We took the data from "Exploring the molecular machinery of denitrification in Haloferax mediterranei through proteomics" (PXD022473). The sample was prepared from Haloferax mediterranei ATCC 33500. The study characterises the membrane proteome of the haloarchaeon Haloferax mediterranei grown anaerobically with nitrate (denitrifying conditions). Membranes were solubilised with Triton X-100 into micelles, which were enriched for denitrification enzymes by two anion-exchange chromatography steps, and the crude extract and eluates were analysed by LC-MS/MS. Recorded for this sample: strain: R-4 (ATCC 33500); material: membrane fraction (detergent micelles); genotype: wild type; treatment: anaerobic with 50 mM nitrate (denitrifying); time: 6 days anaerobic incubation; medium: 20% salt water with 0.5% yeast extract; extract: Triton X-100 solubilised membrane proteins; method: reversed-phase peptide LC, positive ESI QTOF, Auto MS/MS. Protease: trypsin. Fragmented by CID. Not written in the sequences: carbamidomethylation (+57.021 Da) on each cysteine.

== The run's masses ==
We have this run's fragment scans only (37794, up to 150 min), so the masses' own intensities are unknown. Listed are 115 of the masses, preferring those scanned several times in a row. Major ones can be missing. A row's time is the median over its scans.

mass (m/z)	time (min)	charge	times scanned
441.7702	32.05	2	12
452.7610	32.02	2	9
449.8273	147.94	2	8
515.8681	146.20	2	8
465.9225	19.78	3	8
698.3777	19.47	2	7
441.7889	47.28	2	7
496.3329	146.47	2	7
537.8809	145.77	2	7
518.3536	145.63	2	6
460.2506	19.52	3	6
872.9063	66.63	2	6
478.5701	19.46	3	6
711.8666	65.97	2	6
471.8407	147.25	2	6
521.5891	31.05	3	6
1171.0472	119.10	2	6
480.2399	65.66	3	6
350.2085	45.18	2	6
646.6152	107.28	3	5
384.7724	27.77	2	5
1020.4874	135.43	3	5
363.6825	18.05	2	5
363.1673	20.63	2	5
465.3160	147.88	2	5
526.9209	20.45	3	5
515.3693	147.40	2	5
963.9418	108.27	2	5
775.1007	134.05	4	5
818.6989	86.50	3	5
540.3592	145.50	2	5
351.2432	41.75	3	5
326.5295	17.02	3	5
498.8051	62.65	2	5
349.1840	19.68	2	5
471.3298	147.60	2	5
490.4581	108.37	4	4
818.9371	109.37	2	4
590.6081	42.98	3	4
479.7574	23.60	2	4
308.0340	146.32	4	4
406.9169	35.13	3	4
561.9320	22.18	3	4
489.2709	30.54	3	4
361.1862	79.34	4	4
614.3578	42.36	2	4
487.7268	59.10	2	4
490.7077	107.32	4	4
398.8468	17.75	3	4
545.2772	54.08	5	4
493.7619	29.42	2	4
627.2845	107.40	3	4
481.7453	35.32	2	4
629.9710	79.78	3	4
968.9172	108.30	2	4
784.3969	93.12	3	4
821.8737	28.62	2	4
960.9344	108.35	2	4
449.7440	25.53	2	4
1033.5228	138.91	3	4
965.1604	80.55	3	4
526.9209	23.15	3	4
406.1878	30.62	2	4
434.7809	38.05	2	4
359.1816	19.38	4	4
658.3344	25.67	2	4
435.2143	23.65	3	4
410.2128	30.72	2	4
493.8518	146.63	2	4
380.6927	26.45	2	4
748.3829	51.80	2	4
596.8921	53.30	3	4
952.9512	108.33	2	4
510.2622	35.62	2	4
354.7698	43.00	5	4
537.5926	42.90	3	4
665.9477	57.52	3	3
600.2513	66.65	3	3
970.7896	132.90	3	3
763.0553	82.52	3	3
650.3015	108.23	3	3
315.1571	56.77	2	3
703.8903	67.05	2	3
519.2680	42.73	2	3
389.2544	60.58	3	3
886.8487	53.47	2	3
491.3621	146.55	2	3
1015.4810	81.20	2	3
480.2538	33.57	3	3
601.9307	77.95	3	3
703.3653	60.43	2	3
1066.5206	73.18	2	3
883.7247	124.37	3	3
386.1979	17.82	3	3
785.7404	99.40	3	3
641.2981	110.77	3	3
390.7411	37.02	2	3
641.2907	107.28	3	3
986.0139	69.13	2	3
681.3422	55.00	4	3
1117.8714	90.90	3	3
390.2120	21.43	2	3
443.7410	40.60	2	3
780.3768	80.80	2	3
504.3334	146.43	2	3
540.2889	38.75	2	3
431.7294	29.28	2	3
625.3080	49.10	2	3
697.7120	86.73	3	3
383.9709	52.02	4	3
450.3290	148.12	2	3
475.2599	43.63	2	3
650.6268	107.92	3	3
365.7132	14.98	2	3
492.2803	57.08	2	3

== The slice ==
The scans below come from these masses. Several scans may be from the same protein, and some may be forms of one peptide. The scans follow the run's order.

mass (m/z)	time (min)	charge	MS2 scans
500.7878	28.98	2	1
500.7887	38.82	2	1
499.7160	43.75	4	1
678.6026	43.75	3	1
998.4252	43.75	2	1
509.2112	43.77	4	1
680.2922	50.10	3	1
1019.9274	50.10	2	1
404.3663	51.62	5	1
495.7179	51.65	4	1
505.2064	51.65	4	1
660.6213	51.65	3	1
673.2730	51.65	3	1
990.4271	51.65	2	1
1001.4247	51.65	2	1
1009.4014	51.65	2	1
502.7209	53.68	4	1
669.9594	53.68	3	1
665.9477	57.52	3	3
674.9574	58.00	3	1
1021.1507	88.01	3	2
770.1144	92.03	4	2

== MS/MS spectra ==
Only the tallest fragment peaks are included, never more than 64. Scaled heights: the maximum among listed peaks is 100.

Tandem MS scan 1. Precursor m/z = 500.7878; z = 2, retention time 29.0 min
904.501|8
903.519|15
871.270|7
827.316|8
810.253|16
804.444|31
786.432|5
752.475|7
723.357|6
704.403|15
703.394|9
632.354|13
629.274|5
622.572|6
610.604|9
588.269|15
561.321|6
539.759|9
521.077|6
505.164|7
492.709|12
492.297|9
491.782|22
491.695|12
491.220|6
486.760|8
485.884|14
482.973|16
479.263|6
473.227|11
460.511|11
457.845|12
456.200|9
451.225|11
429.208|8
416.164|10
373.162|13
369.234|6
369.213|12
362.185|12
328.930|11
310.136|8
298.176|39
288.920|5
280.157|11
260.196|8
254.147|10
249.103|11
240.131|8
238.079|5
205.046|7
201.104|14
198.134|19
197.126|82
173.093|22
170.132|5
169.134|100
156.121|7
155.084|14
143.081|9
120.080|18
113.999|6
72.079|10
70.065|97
Potential peptides:
1. PVTAAETAIK (near certain)
From: Uncharacterized protein (HFX_5226, I3R9Z8)
Annotated peaks: immonium P 70.065, immonium V 72.079, int(AA) 143.081, a2 169.134, int(TA) 173.093, b2 197.126, y2 260.196, b3 298.176, b4 369.213, parent-H2O^2 491.782, y5 561.321, y6 632.354, y7 703.394, b8-H2O 723.357, y8-H2O 786.432, y8 804.444, y9 903.519

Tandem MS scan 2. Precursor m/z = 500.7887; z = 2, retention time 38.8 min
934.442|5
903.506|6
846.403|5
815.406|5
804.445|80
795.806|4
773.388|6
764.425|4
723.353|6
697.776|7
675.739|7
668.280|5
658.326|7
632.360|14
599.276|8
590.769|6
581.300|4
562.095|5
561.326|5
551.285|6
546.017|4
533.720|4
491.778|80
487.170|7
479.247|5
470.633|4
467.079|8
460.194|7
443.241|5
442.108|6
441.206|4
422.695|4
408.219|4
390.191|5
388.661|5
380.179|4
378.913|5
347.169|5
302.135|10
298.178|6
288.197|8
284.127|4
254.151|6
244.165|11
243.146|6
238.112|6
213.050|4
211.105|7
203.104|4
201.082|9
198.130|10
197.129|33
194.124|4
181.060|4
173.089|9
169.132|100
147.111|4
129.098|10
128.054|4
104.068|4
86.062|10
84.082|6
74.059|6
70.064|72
Same precursor as scan 1, but 10 min later. Shared peaks include that scan's b2, b3, y5, y6, y8 and y9.
Potential peptides:
1. PVTAAETAIK (very likely)
From: Uncharacterized protein (HFX_5226, I3R9Z8)
Annotated peaks: immonium P 70.064, immonium T 74.059, immonium K-NH3 84.082, y1 147.111, a2 169.132, b2 197.129, b3 298.178, int(AET) 302.135, parent-H2O^2 491.778, b6-H2O 551.285, y5 561.326, y6 632.360, b8-H2O 723.353, y8 804.445, y9 903.506

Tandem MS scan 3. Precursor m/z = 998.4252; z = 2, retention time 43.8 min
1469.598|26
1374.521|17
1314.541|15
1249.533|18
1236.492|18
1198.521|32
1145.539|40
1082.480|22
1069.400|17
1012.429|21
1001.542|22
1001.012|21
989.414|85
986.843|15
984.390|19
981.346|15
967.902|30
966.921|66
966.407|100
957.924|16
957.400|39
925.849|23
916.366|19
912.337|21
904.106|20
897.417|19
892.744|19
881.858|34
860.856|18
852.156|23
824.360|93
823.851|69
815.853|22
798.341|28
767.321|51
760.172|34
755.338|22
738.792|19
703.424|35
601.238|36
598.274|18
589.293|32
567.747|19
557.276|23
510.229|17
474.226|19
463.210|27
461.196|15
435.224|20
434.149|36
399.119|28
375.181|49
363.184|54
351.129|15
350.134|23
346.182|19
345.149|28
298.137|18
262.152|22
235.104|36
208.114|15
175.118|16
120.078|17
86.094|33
Potential peptides:
1. SFDIGYDGEDHHIM(ox)SEK (near certain)
From: Uncharacterized protein (HFX_5226, I3R9Z8)
Annotated peaks: immonium L/I 86.094, immonium F 120.078, b2 235.104, b3 350.134, y3 363.184, a4 435.224, b4 463.210, y4 510.229, y12^2 738.792, y13^2 767.321, b7 798.341, y14^2 823.851, y14^2 M+1 824.360, b15^2 860.856, y7 897.417, b16-H2O^2 916.366, b9 984.390, parent-H2O^2 989.414, y10 1198.521, b11 1236.492, y11-CH4SO 1249.533

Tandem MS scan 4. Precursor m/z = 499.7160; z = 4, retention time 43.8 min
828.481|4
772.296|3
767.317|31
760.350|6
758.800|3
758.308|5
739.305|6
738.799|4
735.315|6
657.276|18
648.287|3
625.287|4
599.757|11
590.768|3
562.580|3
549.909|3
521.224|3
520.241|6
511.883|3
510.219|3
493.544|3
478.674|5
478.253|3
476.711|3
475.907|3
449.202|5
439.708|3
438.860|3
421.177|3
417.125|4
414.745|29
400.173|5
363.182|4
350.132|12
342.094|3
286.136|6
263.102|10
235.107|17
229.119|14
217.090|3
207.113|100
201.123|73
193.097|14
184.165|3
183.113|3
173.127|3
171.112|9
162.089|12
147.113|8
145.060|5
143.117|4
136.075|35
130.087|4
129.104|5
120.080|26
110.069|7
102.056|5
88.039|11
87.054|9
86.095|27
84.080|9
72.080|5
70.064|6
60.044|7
Same neutral mass as scan 3, in a different charge state and at about the same time. Shared peaks include that scan's b2, b3, y3, y4, y12^2 and y13^2.
Potential peptides:
1. SFDIGYDGEDHHIM(ox)SEK (near certain)
From: Uncharacterized protein (HFX_5226, I3R9Z8)
Annotated peaks: a1 60.044, immonium K-NH3 84.080, immonium L/I 86.095, immonium D 88.039, immonium E 102.056, immonium H 110.069, immonium F 120.080, y1-NH3 130.087, immonium Y 136.075, int(IG-CO) 143.117, y1 147.113, int(IG) 171.112, int(DI-CO) 201.123, a2 207.113, int(DI) 229.119, b2 235.107, int(FD) 263.102, int(DIG) 286.136, b3 350.132, y3 363.182, y10^3 400.173, int(DGED) 417.125, int(DIGY) 449.202, y4 510.219, y13^3 511.883, b5 520.241, y10-H2O^2 590.768, y10^2 599.757, y11^2 657.276, y13-CH4SO^2 735.315, y12^2 738.799, y12^2 M+1 739.305, y13-H2O^2 758.308, y13-NH3^2 758.800, y13^2 767.317

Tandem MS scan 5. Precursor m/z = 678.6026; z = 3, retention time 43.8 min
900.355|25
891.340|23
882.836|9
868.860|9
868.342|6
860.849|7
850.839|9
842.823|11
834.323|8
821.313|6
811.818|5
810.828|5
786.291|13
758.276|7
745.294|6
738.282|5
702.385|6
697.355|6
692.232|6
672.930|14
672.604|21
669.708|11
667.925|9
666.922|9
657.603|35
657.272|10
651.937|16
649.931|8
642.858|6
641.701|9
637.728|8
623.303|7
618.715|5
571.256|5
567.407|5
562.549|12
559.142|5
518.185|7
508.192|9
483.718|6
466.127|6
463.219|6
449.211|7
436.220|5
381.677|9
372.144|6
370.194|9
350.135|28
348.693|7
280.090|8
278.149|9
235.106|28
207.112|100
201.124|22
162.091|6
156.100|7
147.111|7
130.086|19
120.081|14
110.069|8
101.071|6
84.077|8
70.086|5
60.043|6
Against scan 3, this peptide measures about 37.95 Da heavier. The peaks in common include scan 3's b2, b3 and b4. Moved by the same mass, divided by the ion's charge: scan 3's y13^2 to 786.291, y14^2 to 842.823.
Potential peptides:
1. SFDIGYDGEDHHIM(ox)SEK plus a calcium ion in place of two protons (+37.947 Da), site not determined (very likely)
From: Uncharacterized protein (HFX_5226, I3R9Z8)
Annotated peaks: immonium H 110.069, immonium F 120.081, y1-NH3 130.086, y1 147.111, a2 207.112, b2 235.106, b3 350.135, y7^2 449.211, b4 463.219, y9^2 571.256, y5 623.303, b11^2 637.728, parent-CH4SO^3 657.272, parent-H2O^3 672.604, parent-NH3^3 672.930, y13^2 786.291, y14-NH3^2 834.323, y14^2 842.823, y15-CH4SO^2 868.342, y15-H2O^2 891.340, y15^2 900.355

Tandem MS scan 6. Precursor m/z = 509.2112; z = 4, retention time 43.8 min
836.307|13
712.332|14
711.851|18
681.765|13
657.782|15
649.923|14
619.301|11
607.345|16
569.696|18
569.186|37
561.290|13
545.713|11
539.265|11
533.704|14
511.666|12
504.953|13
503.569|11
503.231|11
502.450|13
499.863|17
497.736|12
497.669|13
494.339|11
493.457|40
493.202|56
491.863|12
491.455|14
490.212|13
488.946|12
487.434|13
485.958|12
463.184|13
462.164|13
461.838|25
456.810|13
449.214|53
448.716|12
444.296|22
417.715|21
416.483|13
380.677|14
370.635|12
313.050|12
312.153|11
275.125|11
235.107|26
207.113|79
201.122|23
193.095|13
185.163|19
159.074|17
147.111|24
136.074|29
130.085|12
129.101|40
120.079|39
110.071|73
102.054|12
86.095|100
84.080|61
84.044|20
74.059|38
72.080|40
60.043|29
Potential peptides: unassigned

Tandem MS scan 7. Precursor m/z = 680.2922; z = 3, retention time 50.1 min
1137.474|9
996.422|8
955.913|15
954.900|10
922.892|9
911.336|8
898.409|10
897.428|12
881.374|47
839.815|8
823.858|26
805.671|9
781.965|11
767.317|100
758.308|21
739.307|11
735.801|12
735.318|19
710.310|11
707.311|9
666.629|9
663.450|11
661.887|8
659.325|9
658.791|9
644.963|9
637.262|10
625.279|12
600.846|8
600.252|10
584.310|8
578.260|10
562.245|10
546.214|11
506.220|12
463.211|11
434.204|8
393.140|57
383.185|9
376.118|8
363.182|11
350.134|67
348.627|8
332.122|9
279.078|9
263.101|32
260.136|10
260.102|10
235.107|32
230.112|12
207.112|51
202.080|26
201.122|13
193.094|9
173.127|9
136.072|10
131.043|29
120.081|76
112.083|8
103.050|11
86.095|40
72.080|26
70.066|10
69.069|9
Potential peptides:
1. (carb)-SFDIGYDGEDHHIM(ox)SEK (toss-up)
From: Uncharacterized protein (HFX_5226, I3R9Z8), if the peptide is right
Annotated peaks: immonium L/I 86.095, a1 103.050, immonium F 120.081, b1 131.043, int(FD-CO) 235.107, b2-H2O 260.102, int(FD) 263.101, y3 363.182, b3 393.140, b4 506.220, y9-H2O^2 562.245, y13-CH4SO^2 735.318, y13-H2O^2 758.308, y13^2 767.317, y14^2 823.858, y15^2 881.374, y7 897.428, y16^2 954.900

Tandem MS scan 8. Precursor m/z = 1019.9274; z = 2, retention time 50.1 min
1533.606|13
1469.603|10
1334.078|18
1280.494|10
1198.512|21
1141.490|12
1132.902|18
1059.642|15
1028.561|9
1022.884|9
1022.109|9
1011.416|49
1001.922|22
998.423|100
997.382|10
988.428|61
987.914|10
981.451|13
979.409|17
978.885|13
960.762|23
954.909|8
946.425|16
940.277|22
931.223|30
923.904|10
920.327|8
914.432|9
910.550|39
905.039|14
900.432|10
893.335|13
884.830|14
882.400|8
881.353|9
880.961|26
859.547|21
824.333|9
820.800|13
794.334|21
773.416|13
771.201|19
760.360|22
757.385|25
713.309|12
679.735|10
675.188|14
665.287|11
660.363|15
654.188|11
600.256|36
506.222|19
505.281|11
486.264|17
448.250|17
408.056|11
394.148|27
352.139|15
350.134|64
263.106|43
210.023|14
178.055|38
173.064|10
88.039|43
Potential peptides: unidentified

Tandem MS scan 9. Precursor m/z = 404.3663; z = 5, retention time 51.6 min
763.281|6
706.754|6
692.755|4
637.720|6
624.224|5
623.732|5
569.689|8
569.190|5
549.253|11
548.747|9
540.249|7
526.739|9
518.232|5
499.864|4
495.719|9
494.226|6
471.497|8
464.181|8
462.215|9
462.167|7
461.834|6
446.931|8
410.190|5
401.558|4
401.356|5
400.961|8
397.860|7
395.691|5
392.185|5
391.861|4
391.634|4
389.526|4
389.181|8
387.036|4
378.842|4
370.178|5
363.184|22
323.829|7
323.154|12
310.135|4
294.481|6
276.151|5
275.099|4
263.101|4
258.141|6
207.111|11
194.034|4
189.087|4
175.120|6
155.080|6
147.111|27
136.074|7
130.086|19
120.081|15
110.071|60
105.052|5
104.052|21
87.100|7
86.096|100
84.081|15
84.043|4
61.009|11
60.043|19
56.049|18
Potential peptides:
1. SFDIGYDGEDHHIMSEK with a potassium ion in place of a proton (+37.956 Da); the site is not settled (toss-up)
From: Uncharacterized protein (HFX_5226, I3R9Z8), if the peptide is right
Annotated peaks: a1 60.043, immonium E-H2O 84.043, immonium K-NH3 84.081, immonium L/I 86.096, immonium L/I M+1 87.100, immonium M 104.052, immonium H 110.071, immonium F 120.081, y1-NH3 130.086, immonium Y 136.074, y1 147.111, a2 207.111, y2-H2O 258.141, y2 276.151, y7^3 294.481, y3 363.184, parent-NH3^5 400.961, y4 494.226, b11^2 637.720

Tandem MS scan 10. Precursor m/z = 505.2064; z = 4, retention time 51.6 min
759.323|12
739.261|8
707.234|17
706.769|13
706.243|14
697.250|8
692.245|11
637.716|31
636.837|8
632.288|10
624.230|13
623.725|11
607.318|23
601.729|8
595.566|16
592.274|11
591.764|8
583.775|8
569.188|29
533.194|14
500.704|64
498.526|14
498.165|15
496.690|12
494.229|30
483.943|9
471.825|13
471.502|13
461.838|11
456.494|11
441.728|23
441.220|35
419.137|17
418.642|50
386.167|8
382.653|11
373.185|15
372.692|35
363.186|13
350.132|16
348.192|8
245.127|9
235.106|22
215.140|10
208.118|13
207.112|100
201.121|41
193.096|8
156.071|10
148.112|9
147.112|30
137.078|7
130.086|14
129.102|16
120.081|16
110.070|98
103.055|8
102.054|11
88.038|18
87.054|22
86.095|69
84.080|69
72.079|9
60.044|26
Relative to scan 5, the neutral mass is about 15.99 Da lighter. Recurring here: that scan's b2, b3, b11^2 and y1. Shifted by that mass, divided by the ion's charge: scan 5's y5 to 607.318, y7^2 to 441.220.
Potential peptides:
1. SFDIGYDGEDHHIMSEK plus a calcium ion in place of two protons (+37.947 Da), site not determined (very likely)
From: Uncharacterized protein (HFX_5226, I3R9Z8)
Annotated peaks: a1 60.044, immonium K-NH3 84.080, immonium L/I 86.095, immonium D 88.038, immonium E 102.054, immonium H 110.070, immonium F 120.081, y1-H2O 129.102, y1-NH3 130.086, y1 147.112, a2 207.112, a2 M+1 208.118, b2 235.106, b3 350.132, y3 363.186, y6^2 372.692, y7^2 441.220, y4 494.229, parent-H2O^4 500.704, y10^2 591.764, y5 607.318, b11^2 637.716, b12-H2O^2 697.250, b12^2 706.243

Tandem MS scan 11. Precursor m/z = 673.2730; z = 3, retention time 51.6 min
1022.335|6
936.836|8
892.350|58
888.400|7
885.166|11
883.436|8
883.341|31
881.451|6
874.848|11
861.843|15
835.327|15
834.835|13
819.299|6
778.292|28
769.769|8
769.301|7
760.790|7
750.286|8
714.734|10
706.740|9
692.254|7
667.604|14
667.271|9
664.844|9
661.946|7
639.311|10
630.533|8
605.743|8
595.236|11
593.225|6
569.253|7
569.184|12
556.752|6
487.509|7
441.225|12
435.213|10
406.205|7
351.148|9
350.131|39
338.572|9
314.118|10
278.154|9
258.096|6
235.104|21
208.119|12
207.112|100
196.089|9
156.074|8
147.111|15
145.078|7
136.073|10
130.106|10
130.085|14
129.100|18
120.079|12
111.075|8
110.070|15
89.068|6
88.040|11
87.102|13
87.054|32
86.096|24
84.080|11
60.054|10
Potential peptides:
1. SFDIGYDGEDHHIMSEK + a potassium ion in place of a proton (+37.956 Da) (site open) (toss-up)
From: Uncharacterized protein (HFX_5226, I3R9Z8), if the peptide is right
Annotated peaks: immonium K-NH3 84.080, immonium L/I 86.096, immonium D 88.040, immonium H 110.070, immonium F 120.079, y1-H2O 129.100, y1-NH3 130.085, immonium Y 136.073, y1 147.111, a2 207.112, b2 235.104, b3 350.131, y7^2 441.225, y15^3 595.236, parent-H2O^3 667.271, parent-NH3^3 667.604, y13-H2O^2 769.301, y13-NH3^2 769.769, y13^2 778.292, b14-H2O^2 819.299, y14^2 834.835, y15-H2O^2 883.341, y15^2 892.350, b9 1022.335

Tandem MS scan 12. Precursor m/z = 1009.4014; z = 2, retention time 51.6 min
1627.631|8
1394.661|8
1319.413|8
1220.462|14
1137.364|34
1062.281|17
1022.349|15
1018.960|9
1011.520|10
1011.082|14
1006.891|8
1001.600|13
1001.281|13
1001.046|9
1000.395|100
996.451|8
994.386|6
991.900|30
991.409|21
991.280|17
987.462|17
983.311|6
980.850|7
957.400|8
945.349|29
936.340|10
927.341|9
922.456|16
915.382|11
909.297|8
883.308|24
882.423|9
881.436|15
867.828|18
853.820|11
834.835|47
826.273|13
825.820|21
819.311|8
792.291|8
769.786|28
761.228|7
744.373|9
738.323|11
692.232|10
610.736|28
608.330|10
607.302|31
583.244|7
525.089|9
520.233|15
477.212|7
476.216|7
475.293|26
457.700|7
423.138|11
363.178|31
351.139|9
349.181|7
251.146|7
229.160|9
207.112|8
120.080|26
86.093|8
Potential peptides:
1. SFDIGYDGEDHHIMSEK, carrying a calcium ion in place of two protons (+37.947 Da) at an undetermined site (very likely)
From: Uncharacterized protein (HFX_5226, I3R9Z8)
Annotated peaks: immonium L/I 86.093, immonium F 120.080, a2 207.112, y4-H2O 476.216, b5 520.233, y5 607.302, y10^2 610.736, y6 744.373, y13-NH3^2 769.786, b14-H2O^2 819.311, y14-H2O^2 825.820, y14^2 834.835, y7 881.436, b16-H2O^2 927.341, b16^2 936.340, y8 996.451, parent-H2O^2 1000.395, b9 1022.349, b10 1137.364, y10 1220.462

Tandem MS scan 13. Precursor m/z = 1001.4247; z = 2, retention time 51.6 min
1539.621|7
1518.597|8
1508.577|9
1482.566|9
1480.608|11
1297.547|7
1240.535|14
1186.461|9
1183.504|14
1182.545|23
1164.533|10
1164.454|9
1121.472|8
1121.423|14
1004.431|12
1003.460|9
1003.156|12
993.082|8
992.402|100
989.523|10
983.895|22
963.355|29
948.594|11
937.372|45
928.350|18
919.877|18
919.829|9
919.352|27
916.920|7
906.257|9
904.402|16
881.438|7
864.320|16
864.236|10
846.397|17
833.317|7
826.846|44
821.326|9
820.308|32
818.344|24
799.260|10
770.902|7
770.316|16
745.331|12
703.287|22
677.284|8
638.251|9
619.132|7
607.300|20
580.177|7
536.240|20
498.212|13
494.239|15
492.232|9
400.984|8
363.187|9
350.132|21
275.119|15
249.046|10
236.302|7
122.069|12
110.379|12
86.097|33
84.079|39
Against scan 3, the neutral mass is about 6.00 Da heavier. The peaks in common include scan 3's b3 and y3. Shifted by that mass, divided by the ion's charge: scan 3's y13^2 to 770.316, y14^2 to 826.846.
Potential peptides:
1. SFDIGYDGEDHHIMSEK + a sodium ion in place of a proton (+21.982 Da) (site open) (very likely)
From: Uncharacterized protein (HFX_5226, I3R9Z8)
Annotated peaks: immonium K-NH3 84.079, immonium L/I 86.097, b3 350.132, y3 363.187, y5 607.300, y13^2 770.316, y14-NH3^2 818.344, b7 820.308, y14^2 826.846, y7 881.438, b16-H2O^2 919.352, b16^2 928.350, parent-H2O^2 992.402, b10 1121.423, y10-H2O 1164.533, a13 1480.608, y12 1482.566, b13 1508.577, y13 1539.621

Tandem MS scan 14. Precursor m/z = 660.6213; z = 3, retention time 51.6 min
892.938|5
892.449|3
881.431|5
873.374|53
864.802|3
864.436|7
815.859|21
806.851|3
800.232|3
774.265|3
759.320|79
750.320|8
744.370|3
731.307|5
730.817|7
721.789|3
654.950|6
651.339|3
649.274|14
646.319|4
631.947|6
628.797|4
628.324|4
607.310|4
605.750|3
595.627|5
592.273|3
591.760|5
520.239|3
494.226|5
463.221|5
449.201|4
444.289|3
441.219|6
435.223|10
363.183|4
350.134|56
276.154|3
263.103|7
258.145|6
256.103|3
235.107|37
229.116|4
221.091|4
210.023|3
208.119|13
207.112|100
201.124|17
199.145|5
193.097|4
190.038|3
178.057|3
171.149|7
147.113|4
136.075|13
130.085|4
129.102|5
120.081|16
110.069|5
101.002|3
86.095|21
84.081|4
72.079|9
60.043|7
Compared with scan 4, this peptide measures about 15.99 Da lighter. Recurring here: that scan's b2, b3, b5, y1 and y3. Moved by the same mass, divided by the ion's charge: scan 4's y4 to 494.226, y10^2 to 591.760, y11^2 to 649.274, y12^2 to 730.817, y13^2 to 759.320.
Potential peptides:
1. SFDIGYDGEDHHIMSEK (near certain)
From: Uncharacterized protein (HFX_5226, I3R9Z8)
Annotated peaks: a1 60.043, immonium K-NH3 84.081, immonium L/I 86.095, immonium H 110.069, immonium F 120.081, y1-H2O 129.102, y1-NH3 130.085, immonium Y 136.075, y1 147.113, int(GY-CO) 193.097, int(DI-CO) 201.124, a2 207.112, int(GY) 221.091, int(DI) 229.116, b2 235.107, y2-H2O 258.145, int(FD) 263.103, y2 276.154, b3 350.134, y3 363.183, a4 435.223, y7^2 441.219, int(DIGY) 449.201, b4 463.221, y4 494.226, b5 520.239, y10^2 591.760, y5 607.310, y11^2 649.274, parent-NH3^3 654.950, y12^2 730.817, y6 744.370, y13-H2O^2 750.320, y13^2 759.320, y14-H2O^2 806.851, y14^2 815.859, y15^2 873.374, y7 881.431

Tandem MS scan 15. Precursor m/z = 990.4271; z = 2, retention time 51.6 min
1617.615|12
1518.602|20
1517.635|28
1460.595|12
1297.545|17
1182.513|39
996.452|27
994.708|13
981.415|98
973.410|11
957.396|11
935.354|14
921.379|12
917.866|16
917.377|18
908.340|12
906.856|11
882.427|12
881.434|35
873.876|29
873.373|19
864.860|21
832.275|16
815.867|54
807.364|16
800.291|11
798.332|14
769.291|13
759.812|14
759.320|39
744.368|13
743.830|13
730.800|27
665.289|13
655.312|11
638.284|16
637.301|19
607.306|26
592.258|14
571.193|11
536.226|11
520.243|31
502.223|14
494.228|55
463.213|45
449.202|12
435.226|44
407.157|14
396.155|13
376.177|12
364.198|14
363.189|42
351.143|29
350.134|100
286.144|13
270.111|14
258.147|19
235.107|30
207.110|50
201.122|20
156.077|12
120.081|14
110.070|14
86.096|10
The same neutral mass as scan 14, in a different charge state and at about the same time. Shared peaks include scan 14's y4, y5, y6, y7, y12^2, y13^2, y14^2 and y15^2.
Potential peptides:
1. SFDIGYDGEDHHIMSEK (near certain)
From: Uncharacterized protein (HFX_5226, I3R9Z8)
Annotated peaks: immonium L/I 86.096, immonium H 110.070, immonium F 120.081, a2 207.110, b2 235.107, y2-H2O 258.147, b3 350.134, y3 363.189, a4 435.226, int(DIGY) 449.202, b4 463.213, y4 494.228, b5-H2O 502.223, b5 520.243, y5 607.306, b6-H2O 665.289, y12^2 730.800, b13^2 743.830, y6 744.368, y13^2 759.320, b7 798.332, y14-NH3^2 807.364, y14^2 815.867, y15-NH3^2 864.860, y15^2 873.373, y15^2 M+1 873.876, y7 881.434, b16^2 917.377, parent-H2O^2 981.415, y8 996.452, y10 1182.513, y11 1297.545, y12 1460.595, y13 1517.635

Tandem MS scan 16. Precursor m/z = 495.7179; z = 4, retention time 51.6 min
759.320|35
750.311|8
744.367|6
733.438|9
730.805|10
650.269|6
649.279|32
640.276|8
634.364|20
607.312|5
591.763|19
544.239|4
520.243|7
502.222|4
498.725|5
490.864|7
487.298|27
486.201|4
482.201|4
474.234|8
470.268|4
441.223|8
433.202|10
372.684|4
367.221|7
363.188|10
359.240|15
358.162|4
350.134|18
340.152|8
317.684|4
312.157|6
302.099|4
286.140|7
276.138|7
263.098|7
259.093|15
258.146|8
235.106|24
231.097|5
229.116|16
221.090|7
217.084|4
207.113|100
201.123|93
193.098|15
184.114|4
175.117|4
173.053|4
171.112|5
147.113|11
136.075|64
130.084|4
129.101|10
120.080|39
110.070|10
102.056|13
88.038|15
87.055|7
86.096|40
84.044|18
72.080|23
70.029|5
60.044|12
Same neutral mass as scan 14, in a different charge state and at about the same time. Shared peaks include that scan's y3, y5, y6, y7^2, y10^2, y11^2, y12^2 and y13^2.
Potential peptides:
1. SFDIGYDGEDHHIMSEK (near certain)
From: Uncharacterized protein (HFX_5226, I3R9Z8)
Annotated peaks: a1 60.044, immonium E-H2O 84.044, immonium L/I 86.096, immonium D 88.038, immonium E 102.056, immonium H 110.070, immonium F 120.080, y1-H2O 129.101, y1-NH3 130.084, immonium Y 136.075, y1 147.113, int(IG) 171.112, int(DG) 173.053, int(GY-CO) 193.098, int(DI-CO) 201.123, a2 207.113, int(GY) 221.090, int(DI) 229.116, b2 235.106, y2-H2O 258.146, int(DIG) 286.140, int(DGE) 302.099, b3 350.134, y3 363.188, y6^2 372.684, y7^2 441.223, y8^2 498.725, b5-H2O 502.222, b5 520.243, y14^3 544.239, y10^2 591.763, y5 607.312, y11-H2O^2 640.276, y11^2 649.279, y12^2 730.805, y6 744.367, y13-H2O^2 750.311, y13^2 759.320
Probably co-isolated: EEVFQALR/2 at m/z 496.26, with y1 175.117, b2 259.093, b3 358.162, y3 359.240, y4 487.298, y5 634.364, y6 733.438

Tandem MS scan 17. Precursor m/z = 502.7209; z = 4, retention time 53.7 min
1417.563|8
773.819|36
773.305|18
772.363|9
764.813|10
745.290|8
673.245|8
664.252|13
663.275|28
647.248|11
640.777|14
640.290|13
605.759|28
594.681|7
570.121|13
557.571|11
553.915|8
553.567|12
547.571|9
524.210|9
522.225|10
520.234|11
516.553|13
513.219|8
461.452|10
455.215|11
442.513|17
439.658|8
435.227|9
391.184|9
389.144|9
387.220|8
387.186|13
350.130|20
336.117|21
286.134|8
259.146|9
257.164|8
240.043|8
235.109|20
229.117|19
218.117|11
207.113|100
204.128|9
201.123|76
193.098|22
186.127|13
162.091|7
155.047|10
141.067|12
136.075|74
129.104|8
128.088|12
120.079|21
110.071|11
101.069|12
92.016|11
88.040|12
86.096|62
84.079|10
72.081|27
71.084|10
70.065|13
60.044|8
Compared with scan 16, this peptide measures about 28.01 Da heavier. The peaks in common include scan 16's b2, b3 and b5. Shifted by that mass, divided by the ion's charge: scan 16's y6 to 772.363, y10^2 to 605.759, y11^2 to 663.275, y14^3 to 553.567.
Potential peptides:
1. SFDIGYDGEDHHIMS(fo)EK (likely)
2. SFDIGYDGEDHHIMSEK(fo) (long shot)
The doubt is over which residue is modified.
From: Uncharacterized protein (HFX_5226, I3R9Z8)
Annotated peaks for the leading candidate: a1 60.044, immonium K-NH3 84.079, immonium L/I 86.096, immonium D 88.040, immonium H 110.071, immonium F 120.079, immonium Y 136.075, int(DI-CO) 201.123, a2 207.113, int(DI) 229.117, b2 235.109, int(GYD) 336.117, b3 350.130, y3 391.184, y11^3 442.513, y7^2 455.215, b5 520.234, y4 522.225, y14^3 553.567, y10^2 605.759, y11^2 663.275, y13-NH3^2 764.813, y6 772.363, y13^2 773.305

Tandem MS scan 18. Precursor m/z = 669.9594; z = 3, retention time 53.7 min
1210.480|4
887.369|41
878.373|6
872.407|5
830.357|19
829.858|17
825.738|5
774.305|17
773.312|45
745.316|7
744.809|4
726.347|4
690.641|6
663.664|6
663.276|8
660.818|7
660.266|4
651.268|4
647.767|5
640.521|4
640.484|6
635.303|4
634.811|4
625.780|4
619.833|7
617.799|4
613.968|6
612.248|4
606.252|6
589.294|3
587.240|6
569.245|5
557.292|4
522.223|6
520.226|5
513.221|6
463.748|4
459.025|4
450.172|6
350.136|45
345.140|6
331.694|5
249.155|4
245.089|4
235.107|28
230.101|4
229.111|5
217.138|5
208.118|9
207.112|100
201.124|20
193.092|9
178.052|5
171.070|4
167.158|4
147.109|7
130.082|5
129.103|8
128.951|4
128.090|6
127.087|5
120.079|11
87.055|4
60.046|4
Potential peptides:
1. SFDIGYDGEDHHIMS(fo)EK (long shot)
From: Uncharacterized protein (HFX_5226, I3R9Z8), if the peptide is right
Annotated peaks: immonium F 120.079, y1-H2O 129.103, a2 207.112, b2 235.107, b3 350.136, y4 522.223, y5 635.303, y11^2 663.276, y12^2 744.809, y12^2 M+1 745.316, y13^2 773.312, y14^2 829.858, y14^2 M+1 830.357, y15-H2O^2 878.373, y15^2 887.369

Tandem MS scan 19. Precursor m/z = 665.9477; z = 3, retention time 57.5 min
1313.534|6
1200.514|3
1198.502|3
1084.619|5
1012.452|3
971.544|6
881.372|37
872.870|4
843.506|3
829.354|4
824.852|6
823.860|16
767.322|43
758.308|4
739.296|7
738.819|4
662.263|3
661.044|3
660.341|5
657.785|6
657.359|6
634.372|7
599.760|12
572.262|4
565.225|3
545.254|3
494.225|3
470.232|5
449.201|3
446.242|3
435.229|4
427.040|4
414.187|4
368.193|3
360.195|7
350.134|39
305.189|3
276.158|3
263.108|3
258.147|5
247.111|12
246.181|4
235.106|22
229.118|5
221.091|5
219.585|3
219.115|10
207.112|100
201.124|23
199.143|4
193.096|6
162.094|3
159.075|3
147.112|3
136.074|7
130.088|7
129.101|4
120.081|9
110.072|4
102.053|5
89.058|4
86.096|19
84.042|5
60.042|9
Same neutral mass as scan 4, in a different charge state, but 14 min later. Recurring here: that scan's b2, b3, y1, y10^2 and y13^2.
Potential peptides:
1. SFDIGYDGEDHHIM(ox)SEK (very likely)
From: Uncharacterized protein (HFX_5226, I3R9Z8)
Annotated peaks: immonium L/I 86.096, immonium H 110.072, immonium F 120.081, y1-H2O 129.101, y1-NH3 130.088, immonium Y 136.074, y1 147.112, int(GY-CO) 193.096, int(DI-CO) 201.124, a2 207.112, int(GY) 221.091, int(DI) 229.118, b2 235.106, y2-H2O 258.147, y2 276.158, b3 350.134, int(DIGY) 449.201, y10^2 599.760, y12^2 738.819, y13-H2O^2 758.308, y13^2 767.322, y14^2 823.860, y15-NH3^2 872.870, y15^2 881.372, y8 1012.452, y10 1198.502, y11 1313.534

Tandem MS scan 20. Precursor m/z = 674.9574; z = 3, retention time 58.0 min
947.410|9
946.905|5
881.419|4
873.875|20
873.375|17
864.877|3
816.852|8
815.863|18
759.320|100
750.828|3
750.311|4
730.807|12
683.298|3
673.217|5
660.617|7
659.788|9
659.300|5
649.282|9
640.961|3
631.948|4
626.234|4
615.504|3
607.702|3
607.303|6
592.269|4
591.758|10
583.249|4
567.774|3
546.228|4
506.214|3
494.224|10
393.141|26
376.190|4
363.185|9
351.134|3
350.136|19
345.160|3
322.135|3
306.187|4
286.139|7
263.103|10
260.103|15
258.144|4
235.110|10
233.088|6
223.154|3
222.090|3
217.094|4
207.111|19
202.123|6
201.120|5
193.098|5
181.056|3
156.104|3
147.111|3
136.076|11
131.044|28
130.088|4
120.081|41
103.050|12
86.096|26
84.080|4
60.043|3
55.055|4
Compared with scan 16, the neutral mass is about 43.01 Da heavier. Recurring here: that scan's y1, y3, y5, y10^2, y11^2, y12^2 and y13^2. Shifted by that mass: scan 16's b3 to 393.141.
Potential peptides:
1. (carb)-SFDIGYDGEDHHIMSEK (very likely)
From: Uncharacterized protein (HFX_5226, I3R9Z8)
Annotated peaks: immonium S 60.043, immonium K-NH3 84.080, immonium L/I 86.096, a1 103.050, immonium F 120.081, y1-NH3 130.088, b1 131.044, immonium Y 136.076, y1 147.111, y2-H2O 258.144, b2-H2O 260.103, int(FD) 263.103, int(DIG) 286.139, y3 363.185, b3 393.141, y4 494.224, b4 506.214, y10-NH3^2 583.249, y10^2 591.758, y5 607.303, y11^2 649.282, y12^2 730.807, y13-H2O^2 750.311, y13^2 759.320, y14^2 815.863, y15-NH3^2 864.877, y15^2 873.375, y15^2 M+1 873.875, y7 881.419, y16^2 946.905, y16^2 M+1 947.410

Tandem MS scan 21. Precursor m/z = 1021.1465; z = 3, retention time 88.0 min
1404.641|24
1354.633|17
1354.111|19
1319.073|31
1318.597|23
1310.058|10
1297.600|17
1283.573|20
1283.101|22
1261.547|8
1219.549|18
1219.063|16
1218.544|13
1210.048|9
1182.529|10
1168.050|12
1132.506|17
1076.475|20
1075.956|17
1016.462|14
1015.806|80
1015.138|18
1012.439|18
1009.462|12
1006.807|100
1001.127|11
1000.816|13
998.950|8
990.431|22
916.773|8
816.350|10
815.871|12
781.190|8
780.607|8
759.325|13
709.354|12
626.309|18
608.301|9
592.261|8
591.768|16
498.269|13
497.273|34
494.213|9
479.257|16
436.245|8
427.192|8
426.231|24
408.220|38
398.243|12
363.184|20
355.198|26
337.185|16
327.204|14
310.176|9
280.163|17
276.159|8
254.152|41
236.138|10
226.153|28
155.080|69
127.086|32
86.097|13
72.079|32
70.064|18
Relative to scan 20, this peptide measures about 1038.57 Da heavier. Shared peaks include that scan's y3, y10^2, y13^2 and y14^2.
Potential peptides:
1. GPVTAAETAIK(carb)SFDIGYDGEDHHIMSEK (very likely)
From: Uncharacterized protein (HFX_5226, I3R9Z8)
Annotated peaks: immonium P 70.064, immonium V 72.079, immonium L/I 86.097, a2 127.086, b2 155.080, a3 226.153, b3-H2O 236.138, b3 254.152, y2 276.159, a4 327.204, b4-H2O 337.185, b4 355.198, y3 363.184, a5 398.243, b5-H2O 408.220, b5 426.231, b6-H2O 479.257, b6 497.273, y10^2 591.768, b7-H2O 608.301, b7 626.309, b8-H2O 709.354, y13^2 759.325, y14^2 815.871, y17^2 990.431, parent-H2O^3 1015.138, y18^2 1075.956, y19^2 1132.506, y20^2 1168.050, y10 1182.529, y21-NH3^2 1210.048, y21^2 1218.544, b23-H2O^2 1219.063, b23-NH3^2 1219.549, y22^2 1283.101, y23^2 1318.597, y24^2 1354.111, y25^2 1404.641

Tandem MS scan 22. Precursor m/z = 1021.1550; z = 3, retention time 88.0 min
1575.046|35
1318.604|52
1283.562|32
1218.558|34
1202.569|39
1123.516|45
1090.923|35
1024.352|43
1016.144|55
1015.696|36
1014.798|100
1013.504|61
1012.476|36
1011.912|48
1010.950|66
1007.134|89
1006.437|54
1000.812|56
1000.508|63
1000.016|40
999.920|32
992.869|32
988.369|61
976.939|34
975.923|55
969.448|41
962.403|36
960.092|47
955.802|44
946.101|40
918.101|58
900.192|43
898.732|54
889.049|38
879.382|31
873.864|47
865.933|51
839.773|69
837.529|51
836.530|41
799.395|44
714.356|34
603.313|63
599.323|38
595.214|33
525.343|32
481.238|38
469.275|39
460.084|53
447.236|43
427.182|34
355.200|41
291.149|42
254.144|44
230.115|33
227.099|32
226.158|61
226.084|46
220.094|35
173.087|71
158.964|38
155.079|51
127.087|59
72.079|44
Potential peptides:
1. GPVTAAETAIKSFDIGYDGEDHHIMSEK(carb) (long shot)
From: Uncharacterized protein (HFX_5226, I3R9Z8), if the peptide is right
Annotated peaks: immonium V 72.079, a2 127.087, b2 155.079, a3 226.158, b4 355.200, y17^2 1011.912, y19-H2O^2 1123.516, y21^2 1218.558, y23^2 1318.604

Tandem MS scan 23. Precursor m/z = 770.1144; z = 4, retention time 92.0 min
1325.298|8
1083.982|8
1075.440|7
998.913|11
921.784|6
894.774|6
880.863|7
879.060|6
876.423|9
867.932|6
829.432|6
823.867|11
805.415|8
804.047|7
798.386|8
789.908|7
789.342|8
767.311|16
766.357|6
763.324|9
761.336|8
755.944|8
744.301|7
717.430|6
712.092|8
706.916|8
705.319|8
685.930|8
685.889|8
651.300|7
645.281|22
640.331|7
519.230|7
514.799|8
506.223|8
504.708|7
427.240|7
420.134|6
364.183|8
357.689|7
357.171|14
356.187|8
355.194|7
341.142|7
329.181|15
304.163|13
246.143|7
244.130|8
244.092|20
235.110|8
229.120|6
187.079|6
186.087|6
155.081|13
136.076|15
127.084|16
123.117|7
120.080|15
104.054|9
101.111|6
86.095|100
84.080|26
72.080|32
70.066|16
Potential peptides:
1. GPVTAAETAIK(carb)SFDIGYDGEDHHIM(ox)SEK (long shot)
From: Uncharacterized protein (HFX_5226, I3R9Z8), if the peptide is right
Annotated peaks: immonium P 70.066, immonium V 72.080, immonium K-NH3 84.080, immonium L/I 86.095, immonium M 104.054, immonium F 120.080, a2 127.084, immonium Y 136.076, b2 155.081, int(TAA) 244.130, b4 355.194, y13^2 767.311, b9 798.386, y14^2 823.867, y18-NH3^2 1075.440, y18^2 1083.982

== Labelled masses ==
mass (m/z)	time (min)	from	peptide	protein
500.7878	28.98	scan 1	PVTAAETAIK	Uncharacterized protein (I3R9Z8)
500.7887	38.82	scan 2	PVTAAETAIK	Uncharacterized protein (I3R9Z8)
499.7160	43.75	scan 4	SFDIGYDGEDHHIM(ox)SEK	Uncharacterized protein (I3R9Z8)
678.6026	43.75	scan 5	SFDIGYDGEDHHIM(ox)SEK plus a calcium ion in place of two protons (+37.947 Da), site not determined	Uncharacterized protein (I3R9Z8)
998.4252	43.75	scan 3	SFDIGYDGEDHHIM(ox)SEK	Uncharacterized protein (I3R9Z8)
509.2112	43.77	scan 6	unknown	-
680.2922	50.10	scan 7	(carb)-SFDIGYDGEDHHIM(ox)SEK (only a guess)	Uncharacterized protein (I3R9Z8), if the peptide is right
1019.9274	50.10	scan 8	unknown	-
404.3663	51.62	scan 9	SFDIGYDGEDHHIMSEK and a potassium ion in place of a proton (+37.956 Da), position not fixed by the fragments (only a guess)	Uncharacterized protein (I3R9Z8), if the peptide is right
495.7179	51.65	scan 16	SFDIGYDGEDHHIMSEK	Uncharacterized protein (I3R9Z8)
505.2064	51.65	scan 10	SFDIGYDGEDHHIMSEK plus a calcium ion in place of two protons (+37.947 Da), site not determined	Uncharacterized protein (I3R9Z8)
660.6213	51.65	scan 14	SFDIGYDGEDHHIMSEK	Uncharacterized protein (I3R9Z8)
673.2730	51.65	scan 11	SFDIGYDGEDHHIMSEK with a potassium ion in place of a proton (+37.956 Da); the site is not settled (only a guess)	Uncharacterized protein (I3R9Z8), if the peptide is right
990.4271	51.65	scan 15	SFDIGYDGEDHHIMSEK	Uncharacterized protein (I3R9Z8)
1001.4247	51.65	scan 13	SFDIGYDGEDHHIMSEK with a sodium ion in place of a proton (+21.982 Da); the site is not settled	Uncharacterized protein (I3R9Z8)
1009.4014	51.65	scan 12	SFDIGYDGEDHHIMSEK with a calcium ion in place of two protons (+37.947 Da) (unlocalised)	Uncharacterized protein (I3R9Z8)
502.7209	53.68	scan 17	SFDIGYDGEDHHIMS(fo)EK (site uncertain)	Uncharacterized protein (I3R9Z8)
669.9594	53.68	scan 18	SFDIGYDGEDHHIMS(fo)EK (only a guess)	Uncharacterized protein (I3R9Z8), if the peptide is right
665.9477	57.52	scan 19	SFDIGYDGEDHHIM(ox)SEK	Uncharacterized protein (I3R9Z8)
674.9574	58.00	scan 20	(carb)-SFDIGYDGEDHHIMSEK	Uncharacterized protein (I3R9Z8)
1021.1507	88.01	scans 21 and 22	GPVTAAETAIK(carb)SFDIGYDGEDHHIMSEK	Uncharacterized protein (I3R9Z8)
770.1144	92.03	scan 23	GPVTAAETAIK(carb)SFDIGYDGEDHHIM(ox)SEK (only a guess)	Uncharacterized protein (I3R9Z8), if the peptide is right

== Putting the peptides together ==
- Scans 1, 2, 3, 4, 5, 10, 12, 13, 14, 15, 16, 17, 19, 20 and 21: 3 peptides of Uncharacterized protein (HFX_5226, I3R9Z8). These scans cover residues 30-57 of its 101 residues. Scans 7, 9, 11, 18, 22 and 23 may belong here too.